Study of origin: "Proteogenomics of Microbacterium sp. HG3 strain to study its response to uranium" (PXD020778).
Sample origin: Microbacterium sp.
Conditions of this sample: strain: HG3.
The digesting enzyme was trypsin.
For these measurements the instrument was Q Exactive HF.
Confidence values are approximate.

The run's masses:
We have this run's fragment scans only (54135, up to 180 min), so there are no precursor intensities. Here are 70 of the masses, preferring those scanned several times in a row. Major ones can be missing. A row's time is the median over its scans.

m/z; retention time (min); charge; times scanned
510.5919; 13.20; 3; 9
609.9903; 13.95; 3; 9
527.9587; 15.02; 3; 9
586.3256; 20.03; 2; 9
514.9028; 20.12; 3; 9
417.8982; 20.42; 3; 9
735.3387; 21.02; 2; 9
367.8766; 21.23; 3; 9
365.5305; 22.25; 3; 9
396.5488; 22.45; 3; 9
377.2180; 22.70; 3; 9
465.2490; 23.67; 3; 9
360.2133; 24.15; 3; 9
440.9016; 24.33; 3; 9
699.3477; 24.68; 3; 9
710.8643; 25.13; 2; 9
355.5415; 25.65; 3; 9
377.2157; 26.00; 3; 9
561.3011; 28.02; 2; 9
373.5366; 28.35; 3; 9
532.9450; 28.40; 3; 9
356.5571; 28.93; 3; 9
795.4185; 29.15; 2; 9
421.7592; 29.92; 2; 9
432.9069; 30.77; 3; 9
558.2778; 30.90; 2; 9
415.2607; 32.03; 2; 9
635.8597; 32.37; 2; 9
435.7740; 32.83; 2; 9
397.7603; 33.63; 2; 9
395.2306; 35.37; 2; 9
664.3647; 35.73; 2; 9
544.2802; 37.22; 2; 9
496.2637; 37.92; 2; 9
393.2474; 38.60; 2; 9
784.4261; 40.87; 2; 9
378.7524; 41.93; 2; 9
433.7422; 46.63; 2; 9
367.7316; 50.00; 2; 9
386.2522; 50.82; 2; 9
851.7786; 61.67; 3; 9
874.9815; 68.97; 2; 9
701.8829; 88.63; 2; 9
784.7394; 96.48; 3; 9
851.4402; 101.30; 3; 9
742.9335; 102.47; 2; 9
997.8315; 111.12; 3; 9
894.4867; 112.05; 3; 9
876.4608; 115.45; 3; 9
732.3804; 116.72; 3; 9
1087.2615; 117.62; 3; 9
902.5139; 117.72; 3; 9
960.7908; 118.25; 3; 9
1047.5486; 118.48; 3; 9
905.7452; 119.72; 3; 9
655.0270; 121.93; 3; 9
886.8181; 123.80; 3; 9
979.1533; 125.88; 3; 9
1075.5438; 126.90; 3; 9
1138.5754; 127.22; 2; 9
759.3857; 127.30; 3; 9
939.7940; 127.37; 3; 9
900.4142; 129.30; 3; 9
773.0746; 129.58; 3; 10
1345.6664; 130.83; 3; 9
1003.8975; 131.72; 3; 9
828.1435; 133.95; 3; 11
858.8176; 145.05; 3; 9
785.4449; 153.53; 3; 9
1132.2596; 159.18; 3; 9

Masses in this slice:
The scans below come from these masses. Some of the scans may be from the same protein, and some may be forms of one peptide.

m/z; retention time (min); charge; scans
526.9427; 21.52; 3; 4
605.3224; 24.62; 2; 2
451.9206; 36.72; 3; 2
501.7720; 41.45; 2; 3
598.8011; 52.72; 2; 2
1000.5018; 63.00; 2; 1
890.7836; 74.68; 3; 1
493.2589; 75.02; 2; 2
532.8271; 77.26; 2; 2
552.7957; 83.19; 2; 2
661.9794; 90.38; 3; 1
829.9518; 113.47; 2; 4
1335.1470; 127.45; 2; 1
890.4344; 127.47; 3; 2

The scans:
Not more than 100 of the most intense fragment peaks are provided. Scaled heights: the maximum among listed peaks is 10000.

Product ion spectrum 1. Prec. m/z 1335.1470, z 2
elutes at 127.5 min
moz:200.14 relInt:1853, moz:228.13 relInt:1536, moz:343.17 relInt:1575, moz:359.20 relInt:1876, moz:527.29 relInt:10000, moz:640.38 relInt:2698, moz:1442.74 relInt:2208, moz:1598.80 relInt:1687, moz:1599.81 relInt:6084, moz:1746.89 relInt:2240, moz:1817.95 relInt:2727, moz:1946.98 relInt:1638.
Assigned peaks: 359.20 [y3] | 527.29 [y5] | 640.38 [y6] | 1442.74 [y13] | 1598.80 [y15] | 228.13 [b2] | 343.17 [b3] | 200.14 [a2]
Suggested sequence: NIDAFYEAFGVTESDALWLPAPSR
Probability correct: 90%

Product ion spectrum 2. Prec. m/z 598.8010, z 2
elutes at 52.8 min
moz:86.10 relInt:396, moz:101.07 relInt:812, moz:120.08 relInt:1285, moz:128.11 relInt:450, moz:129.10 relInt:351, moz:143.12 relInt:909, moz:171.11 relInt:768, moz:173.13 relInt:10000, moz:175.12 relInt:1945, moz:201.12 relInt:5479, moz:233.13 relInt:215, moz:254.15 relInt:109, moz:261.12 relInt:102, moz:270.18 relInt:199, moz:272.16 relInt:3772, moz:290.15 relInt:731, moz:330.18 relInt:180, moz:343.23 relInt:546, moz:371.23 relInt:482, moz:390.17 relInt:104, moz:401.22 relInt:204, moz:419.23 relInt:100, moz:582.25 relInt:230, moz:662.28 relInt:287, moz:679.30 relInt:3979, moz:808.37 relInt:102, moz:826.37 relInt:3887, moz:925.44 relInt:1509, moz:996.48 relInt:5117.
Assigned peaks: 175.12 [y1] | 290.15 [y2] | 582.25 [y4] | 679.30 [y5] | 826.37 [y6] | 925.44 [y7] | 996.48 [y8] | 201.12 [b2] | 272.16 [b3] | 371.23 [b4] | 662.28 [y5-NH3] | 808.37 [y6-H2O] | 254.15 [b3-H2O] | 173.13 [a2] | 343.23 [a4] | 143.12 [VA-CO internal] | 171.11 [VA internal] | 233.13 [PY-CO internal] | 261.12 [PY internal] | 270.18 [VAV internal] | 390.17 [PYE internal] | 120.08 [F immonium]
Suggested sequence: TVAVFPYEDR
Probability correct: 99%

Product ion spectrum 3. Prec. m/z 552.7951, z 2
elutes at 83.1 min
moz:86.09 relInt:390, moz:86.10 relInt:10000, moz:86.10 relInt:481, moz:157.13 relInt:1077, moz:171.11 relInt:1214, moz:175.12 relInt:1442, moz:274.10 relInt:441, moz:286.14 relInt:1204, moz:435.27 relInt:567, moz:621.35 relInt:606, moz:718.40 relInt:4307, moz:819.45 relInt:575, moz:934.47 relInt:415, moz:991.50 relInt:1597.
Assigned peaks: 175.12 [y1] | 435.27 [y3] | 621.35 [y4] | 718.40 [y5] | 819.45 [y6] | 991.50 [y8] | 171.11 [b2] | 286.14 [b3] | 274.10 [GDT internal] | 86.10 [L/I immonium]
Suggested sequence: LGDTPWFLR
Probability correct: 99%
From: Bifunctional [glutamine synthetase] adenylyltransferase/[glutamine synthetase]-adenylyl-L-tyrosine phosphorylase (F6W70_08990, A0AAD4A0E2, Microbacterium maritypicum)

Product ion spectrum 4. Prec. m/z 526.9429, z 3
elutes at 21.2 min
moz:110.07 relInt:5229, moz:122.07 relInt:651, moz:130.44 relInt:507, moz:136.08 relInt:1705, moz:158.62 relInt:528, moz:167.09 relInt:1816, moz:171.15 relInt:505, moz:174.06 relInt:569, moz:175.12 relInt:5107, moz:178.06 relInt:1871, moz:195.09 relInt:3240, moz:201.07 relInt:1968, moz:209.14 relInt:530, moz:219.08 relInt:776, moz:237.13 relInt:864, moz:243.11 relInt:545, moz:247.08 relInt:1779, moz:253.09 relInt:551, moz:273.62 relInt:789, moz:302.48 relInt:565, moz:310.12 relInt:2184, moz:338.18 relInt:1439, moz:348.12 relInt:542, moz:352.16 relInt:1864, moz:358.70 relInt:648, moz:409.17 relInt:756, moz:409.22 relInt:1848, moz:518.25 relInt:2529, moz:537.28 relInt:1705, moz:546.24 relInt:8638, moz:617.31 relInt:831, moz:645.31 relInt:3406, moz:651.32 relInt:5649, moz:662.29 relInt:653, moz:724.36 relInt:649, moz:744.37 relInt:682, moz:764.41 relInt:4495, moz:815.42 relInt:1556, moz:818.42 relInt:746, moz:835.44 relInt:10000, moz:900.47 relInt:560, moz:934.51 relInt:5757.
Assigned peaks: 175.12 [y1] | 338.18 [y2] | 409.22 [y3] | 537.28 [y4] | 651.32 [y5] | 764.41 [y6] | 835.44 [y7] | 934.51 [y8] | 195.09 [b2] | 310.12 [b3] | 546.24 [b5] | 273.62 [b5^2] | 645.31 [b6] | 744.37 [b7] | 815.42 [b8] | 818.42 [y7-NH3] | 167.09 [a2] | 518.25 [a5] | 617.31 [a6] | 209.14 [VH-CO internal] | 237.13 [VH internal] | 243.11 [NQ internal] | 253.09 [HD internal] | 352.16 [HDV internal] | 110.07 [H immonium] | 136.08 [Y immonium]
Suggested sequence: GHDVHVVALNQAYR
Probability correct: 99%

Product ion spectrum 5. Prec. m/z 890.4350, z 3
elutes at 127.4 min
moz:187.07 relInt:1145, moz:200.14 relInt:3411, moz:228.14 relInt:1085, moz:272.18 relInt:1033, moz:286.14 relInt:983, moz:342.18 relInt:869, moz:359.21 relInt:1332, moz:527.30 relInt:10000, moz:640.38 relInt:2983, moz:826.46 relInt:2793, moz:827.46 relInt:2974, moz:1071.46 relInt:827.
The same neutral mass as scan 1, at another charge and at about the same time. Recurring here: that scan's b2, y3, y5 and y6.
Assigned peaks: 359.21 [y3] | 527.30 [y5] | 640.38 [y6] | 826.46 [y7] | 228.14 [b2] | 342.18 [y3-NH3] | 200.14 [a2] | 187.07 [DA internal] | 827.46 [y7 13C]
Suggested sequence: NIDAFYEAFGVTESDALWLPAPSR
Probability correct: 60%

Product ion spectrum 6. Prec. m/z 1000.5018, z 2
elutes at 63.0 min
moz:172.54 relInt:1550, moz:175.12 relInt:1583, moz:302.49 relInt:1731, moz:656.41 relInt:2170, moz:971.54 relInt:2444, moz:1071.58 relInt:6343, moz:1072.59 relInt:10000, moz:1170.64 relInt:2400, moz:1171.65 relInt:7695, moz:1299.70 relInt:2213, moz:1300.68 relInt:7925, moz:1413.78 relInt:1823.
Assigned peaks: 175.12 [y1] | 656.41 [y6] | 1071.58 [y10] | 1170.64 [y11] | 1299.70 [y12]
Suggested sequence: TADGENLEVTAENPVSVVR
Probability correct: 90%

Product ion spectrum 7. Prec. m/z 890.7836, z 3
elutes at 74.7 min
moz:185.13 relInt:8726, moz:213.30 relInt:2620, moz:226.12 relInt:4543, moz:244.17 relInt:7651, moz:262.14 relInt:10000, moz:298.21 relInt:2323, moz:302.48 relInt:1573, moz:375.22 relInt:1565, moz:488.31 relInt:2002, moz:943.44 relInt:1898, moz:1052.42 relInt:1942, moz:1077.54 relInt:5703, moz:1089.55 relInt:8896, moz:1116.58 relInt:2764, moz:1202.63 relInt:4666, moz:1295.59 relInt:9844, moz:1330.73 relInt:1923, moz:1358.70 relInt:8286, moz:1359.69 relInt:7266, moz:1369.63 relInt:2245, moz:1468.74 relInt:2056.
Assigned peaks: 262.14 [y2] | 375.22 [y3] | 488.31 [y4] | 1089.55 [y9] | 1202.63 [y10] | 185.13 [b2] | 298.21 [b3] | 1077.54 [b10] | 1369.63 [b12]
Suggested sequence: ALIEQAHNEAYEVISENRDILDK
Probability correct: 90%

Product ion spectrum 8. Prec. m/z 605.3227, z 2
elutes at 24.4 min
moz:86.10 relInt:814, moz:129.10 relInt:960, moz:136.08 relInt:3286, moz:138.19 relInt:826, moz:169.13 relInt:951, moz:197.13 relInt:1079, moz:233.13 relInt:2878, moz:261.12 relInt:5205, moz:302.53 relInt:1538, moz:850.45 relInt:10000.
Assigned peaks: 850.45 [y9] | 261.12 [b2] | 233.13 [a2] | 169.13 [PV-CO internal] | 197.13 [PV internal] | 136.08 [Y immonium]
Suggested sequence: YPVPPRGPQAAG
Probability correct: 60%

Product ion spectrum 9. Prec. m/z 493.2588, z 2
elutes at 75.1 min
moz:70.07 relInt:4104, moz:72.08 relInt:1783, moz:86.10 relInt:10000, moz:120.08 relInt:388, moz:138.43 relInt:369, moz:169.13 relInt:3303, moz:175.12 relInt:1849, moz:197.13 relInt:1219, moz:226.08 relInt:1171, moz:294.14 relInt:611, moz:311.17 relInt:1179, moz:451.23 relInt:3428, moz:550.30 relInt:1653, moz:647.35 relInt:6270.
Assigned peaks: 175.12 [y1] | 451.23 [y3] | 550.30 [y4] | 647.35 [y5] | 226.08 [b2] | 311.17 [a3] | 169.13 [PV-CO internal] | 197.13 [PV internal] | 70.07 [P immonium] | 72.08 [V immonium] | 86.10 [L/I immonium] | 120.08 [F immonium]
Suggested sequence: [-17.0265]-QNIPVFER
Probability correct: 99%

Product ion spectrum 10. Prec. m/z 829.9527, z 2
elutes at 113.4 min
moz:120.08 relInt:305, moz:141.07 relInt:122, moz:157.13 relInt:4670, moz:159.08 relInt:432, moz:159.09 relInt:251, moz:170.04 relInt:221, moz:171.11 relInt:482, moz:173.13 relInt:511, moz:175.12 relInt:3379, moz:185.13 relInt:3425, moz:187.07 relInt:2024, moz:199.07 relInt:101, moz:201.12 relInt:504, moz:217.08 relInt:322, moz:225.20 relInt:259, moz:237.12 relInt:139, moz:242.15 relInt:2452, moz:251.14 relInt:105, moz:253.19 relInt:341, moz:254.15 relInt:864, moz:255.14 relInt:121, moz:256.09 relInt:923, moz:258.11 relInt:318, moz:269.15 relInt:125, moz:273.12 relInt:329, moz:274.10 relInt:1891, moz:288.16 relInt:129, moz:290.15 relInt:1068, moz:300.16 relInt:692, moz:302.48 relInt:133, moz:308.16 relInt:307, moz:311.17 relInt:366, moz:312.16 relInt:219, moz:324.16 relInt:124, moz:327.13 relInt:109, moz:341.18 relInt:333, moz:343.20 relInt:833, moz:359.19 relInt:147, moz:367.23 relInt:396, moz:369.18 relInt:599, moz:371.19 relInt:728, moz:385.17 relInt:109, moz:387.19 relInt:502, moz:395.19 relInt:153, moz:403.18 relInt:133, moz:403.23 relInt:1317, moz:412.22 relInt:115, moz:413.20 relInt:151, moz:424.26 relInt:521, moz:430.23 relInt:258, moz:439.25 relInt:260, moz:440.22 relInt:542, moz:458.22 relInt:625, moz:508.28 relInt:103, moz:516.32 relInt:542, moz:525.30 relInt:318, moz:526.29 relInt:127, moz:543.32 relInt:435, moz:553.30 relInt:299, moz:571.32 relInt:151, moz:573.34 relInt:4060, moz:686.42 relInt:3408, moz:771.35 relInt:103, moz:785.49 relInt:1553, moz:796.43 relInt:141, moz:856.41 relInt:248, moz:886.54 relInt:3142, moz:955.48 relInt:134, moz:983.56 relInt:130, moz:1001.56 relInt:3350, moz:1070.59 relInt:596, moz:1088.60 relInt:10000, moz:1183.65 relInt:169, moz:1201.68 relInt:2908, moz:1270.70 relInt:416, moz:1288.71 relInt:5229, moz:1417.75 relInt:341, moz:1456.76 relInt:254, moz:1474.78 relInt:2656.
Assigned peaks: 175.12 [y1] | 290.15 [y2] | 403.23 [y3] | 516.32 [y4] | 573.34 [y5] | 686.42 [y6] | 785.49 [y7] | 886.54 [y8] | 1001.56 [y9] | 1088.60 [y10] | 1201.68 [y11] | 1288.71 [y12] | 1417.75 [y13] | 1474.78 [y14] | 185.13 [b2] | 242.15 [b3] | 371.19 [b4] | 458.22 [b5] | 273.12 [y2-NH3] | 983.56 [y9-H2O] | 1070.59 [y10-H2O] | 1270.70 [y12-H2O] | 1456.76 [y14-H2O] | 440.22 [b5-H2O] | 553.30 [b6-H2O] | 856.41 [b9-H2O] | 955.48 [b10-H2O] | 157.13 [a2] | 343.20 [a4] | 430.23 [a5] | 159.08 [GE-CO internal] | 171.11 [LG internal] | 173.13 [SL-CO internal] | 187.07 [GE internal] | 199.07 [ES-H2O internal] | 201.12 [SL internal] | 217.08 [ES internal] | 256.09 [GES-H2O internal] | 274.10 [GES internal] | 288.16 [SLS internal] | 300.16 [LGE internal] | 387.19 [LGES internal]
Suggested sequence: ALGESLSDTVLGLIDR
Probability correct: 99%

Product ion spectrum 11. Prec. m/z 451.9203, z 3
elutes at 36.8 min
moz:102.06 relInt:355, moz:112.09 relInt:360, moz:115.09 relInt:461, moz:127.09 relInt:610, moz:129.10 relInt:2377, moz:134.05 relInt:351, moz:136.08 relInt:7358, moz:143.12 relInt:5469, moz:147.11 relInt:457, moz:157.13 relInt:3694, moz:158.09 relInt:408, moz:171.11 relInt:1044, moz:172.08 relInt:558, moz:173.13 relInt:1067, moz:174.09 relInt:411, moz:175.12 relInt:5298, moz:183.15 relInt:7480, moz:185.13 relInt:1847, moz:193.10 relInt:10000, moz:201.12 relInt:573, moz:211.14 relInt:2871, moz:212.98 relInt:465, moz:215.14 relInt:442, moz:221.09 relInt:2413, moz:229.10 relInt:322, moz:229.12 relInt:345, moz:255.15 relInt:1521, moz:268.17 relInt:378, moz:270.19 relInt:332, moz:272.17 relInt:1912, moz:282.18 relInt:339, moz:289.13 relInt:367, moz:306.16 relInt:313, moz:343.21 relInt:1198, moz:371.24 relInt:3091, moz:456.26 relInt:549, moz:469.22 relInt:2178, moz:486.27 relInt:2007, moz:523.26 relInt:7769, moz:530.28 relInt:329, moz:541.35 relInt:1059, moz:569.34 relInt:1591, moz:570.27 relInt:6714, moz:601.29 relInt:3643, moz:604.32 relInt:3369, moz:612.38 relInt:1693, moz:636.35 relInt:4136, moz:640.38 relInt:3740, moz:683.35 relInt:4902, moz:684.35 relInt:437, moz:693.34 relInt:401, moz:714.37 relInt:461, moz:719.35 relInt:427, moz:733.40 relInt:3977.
Assigned peaks: 175.12 [y1] | 272.17 [y2] | 371.24 [y3] | 486.27 [y4] | 601.29 [y5] | 714.37 [y6] | 270.19 [b2] | 456.26 [b4] | 569.34 [b5] | 640.38 [b6] | 158.09 [y1-NH3] | 255.15 [y2-NH3] | 127.09 [b2-NH3^2] | 541.35 [a5] | 612.38 [a6] | 102.06 [E immonium] | 112.09 [R-NH3 immonium]
Suggested sequence: IREGIAIDDVPR
Probability correct: 99%

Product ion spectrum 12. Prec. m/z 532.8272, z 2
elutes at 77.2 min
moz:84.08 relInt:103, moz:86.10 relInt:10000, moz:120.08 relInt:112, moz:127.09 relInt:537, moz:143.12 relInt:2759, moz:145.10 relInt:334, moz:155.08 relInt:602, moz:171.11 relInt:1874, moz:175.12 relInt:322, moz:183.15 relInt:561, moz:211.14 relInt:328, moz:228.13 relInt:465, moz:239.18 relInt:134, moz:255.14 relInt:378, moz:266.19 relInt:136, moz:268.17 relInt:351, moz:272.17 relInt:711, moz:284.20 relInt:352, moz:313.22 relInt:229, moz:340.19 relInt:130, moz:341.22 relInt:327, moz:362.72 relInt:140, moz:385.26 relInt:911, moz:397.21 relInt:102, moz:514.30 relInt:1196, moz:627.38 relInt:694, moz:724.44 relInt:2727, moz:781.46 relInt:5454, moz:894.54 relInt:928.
Assigned peaks: 175.12 [y1] | 272.17 [y2] | 385.26 [y3] | 514.30 [y4] | 627.38 [y5] | 724.44 [y6] | 362.72 [y6^2] | 781.46 [y7] | 894.54 [y8] | 171.11 [b2] | 284.20 [b3] | 341.22 [b4] | 255.14 [y2-NH3] | 266.19 [b3-H2O] | 143.12 [a2] | 313.22 [a4] | 127.09 [GP-CO internal] | 155.08 [GP internal] | 183.15 [PL-CO internal] | 211.14 [PL internal] | 268.17 [IGP internal] | 340.19 [PLE internal] | 397.21 [GPLE internal] | 86.10 [L/I immonium]
Suggested sequence: GLIGPLELPR
Probability correct: 85%
Other candidates: GLIGPIELPR (confidence 10%)
The sequence fits with Ile and with Leu.
From: Ribosomal RNA small subunit methyltransferase G (rsmG, A0AAD3ZXN4, Microbacterium maritypicum)

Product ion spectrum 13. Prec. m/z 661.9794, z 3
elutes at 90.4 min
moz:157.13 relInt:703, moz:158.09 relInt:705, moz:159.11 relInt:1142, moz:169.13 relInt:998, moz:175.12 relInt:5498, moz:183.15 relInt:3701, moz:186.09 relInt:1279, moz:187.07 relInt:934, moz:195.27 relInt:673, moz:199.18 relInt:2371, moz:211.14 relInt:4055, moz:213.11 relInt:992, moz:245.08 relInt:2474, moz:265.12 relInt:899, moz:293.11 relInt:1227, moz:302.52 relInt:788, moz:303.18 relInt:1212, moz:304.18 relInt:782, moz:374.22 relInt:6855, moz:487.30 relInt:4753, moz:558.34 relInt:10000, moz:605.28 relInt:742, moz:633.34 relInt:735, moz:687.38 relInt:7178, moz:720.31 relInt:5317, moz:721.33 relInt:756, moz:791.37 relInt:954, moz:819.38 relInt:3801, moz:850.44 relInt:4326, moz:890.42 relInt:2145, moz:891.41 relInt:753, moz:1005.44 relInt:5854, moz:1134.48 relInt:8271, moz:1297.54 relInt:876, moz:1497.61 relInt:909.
Assigned peaks: 175.12 [y1] | 303.18 [y2] | 374.22 [y3] | 487.30 [y4] | 558.34 [y5] | 687.38 [y6] | 850.44 [y7] | 304.18 [b2] | 605.28 [b4] | 720.31 [b5] | 819.38 [b6] | 890.42 [b7] | 1005.44 [b8] | 1134.48 [b9] | 1297.54 [b10] | 1497.61 [b12] | 158.09 [y1-NH3] | 187.07 [AD internal] | 245.08 [DE internal] | 265.12 [EY-CO internal] | 293.11 [EY internal]
Suggested sequence: FRWDDVADEYEALAQR
Probability correct: 99%

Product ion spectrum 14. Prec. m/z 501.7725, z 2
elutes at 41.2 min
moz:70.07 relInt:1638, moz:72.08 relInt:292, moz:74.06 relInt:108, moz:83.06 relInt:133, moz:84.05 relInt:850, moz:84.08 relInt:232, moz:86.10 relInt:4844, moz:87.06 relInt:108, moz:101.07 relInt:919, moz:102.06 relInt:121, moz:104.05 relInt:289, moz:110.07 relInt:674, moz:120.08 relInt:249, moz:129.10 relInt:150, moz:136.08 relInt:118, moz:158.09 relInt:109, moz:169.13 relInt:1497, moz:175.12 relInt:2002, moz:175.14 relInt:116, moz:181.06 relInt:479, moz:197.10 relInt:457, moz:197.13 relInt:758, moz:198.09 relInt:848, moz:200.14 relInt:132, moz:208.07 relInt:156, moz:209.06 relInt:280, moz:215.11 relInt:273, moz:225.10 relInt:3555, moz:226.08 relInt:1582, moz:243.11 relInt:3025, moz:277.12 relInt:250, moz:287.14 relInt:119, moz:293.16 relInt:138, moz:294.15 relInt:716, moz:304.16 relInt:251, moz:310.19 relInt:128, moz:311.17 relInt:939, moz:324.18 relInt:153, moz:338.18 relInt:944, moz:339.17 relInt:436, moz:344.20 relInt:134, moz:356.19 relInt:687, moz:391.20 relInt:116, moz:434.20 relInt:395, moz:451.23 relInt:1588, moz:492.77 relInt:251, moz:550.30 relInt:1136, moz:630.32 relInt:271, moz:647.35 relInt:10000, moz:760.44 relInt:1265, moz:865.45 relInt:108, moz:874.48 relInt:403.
Relative to scan 9, this peptide measures about 17.03 Da heavier. The peaks in common include scan 9's y1, y3, y4 and y5. Shifted by that mass: that scan's b2 to 243.11.
Assigned peaks: 175.12 [y1] | 304.16 [y2] | 451.23 [y3] | 550.30 [y4] | 647.35 [y5] | 324.18 [y5^2] | 760.44 [y6] | 874.48 [y7] | 243.11 [b2] | 356.19 [b3] | 158.09 [y1-NH3] | 287.14 [y2-NH3] | 434.20 [y3-NH3] | 630.32 [y5-NH3] | 225.10 [b2-H2O] | 226.08 [b2-NH3] | 338.18 [b3-H2O] | 339.17 [b3-NH3] | 101.07 [a1] | 215.11 [a2] | 492.77 [precursor-H2O^2] | 169.13 [PV-CO internal] | 197.13 [PV internal] | 277.12 [FE internal] | 344.20 [PVF internal] | 70.07 [P immonium] | 72.08 [V immonium] | 84.05 [E-H2O immonium] | 86.10 [L/I immonium] | 87.06 [N immonium] | 102.06 [E immonium] | 120.08 [F immonium]
Suggested sequence: QNIPVFER
Probability correct: 99%

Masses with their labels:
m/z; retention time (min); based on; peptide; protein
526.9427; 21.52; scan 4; GHDVHVVALNQAYR; -
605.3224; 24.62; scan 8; YPVPPRGPQAAG (uncertain); -
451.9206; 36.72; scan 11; IREGIAIDDVPR; -
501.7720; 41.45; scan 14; QNIPVFER; -
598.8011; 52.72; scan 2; TVAVFPYEDR; -
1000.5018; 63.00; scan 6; TADGENLEVTAENPVSVVR; -
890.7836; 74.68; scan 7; ALIEQAHNEAYEVISENRDILDK; -
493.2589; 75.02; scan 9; [-17.0265]-QNIPVFER; -
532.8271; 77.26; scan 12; GLIGPLELPR; rsmG
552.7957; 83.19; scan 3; LGDTPWFLR; Bifunctional [glutamine synthetase] adenylyltransferase/[glutamine synthetase]-adenylyl-L-tyrosine phosphorylase (A0AAD4A0E2)
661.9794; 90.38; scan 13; FRWDDVADEYEALAQR; -
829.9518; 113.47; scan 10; ALGESLSDTVLGLIDR; -
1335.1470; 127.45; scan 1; NIDAFYEAFGVTESDALWLPAPSR; -
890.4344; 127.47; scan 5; NIDAFYEAFGVTESDALWLPAPSR (uncertain); -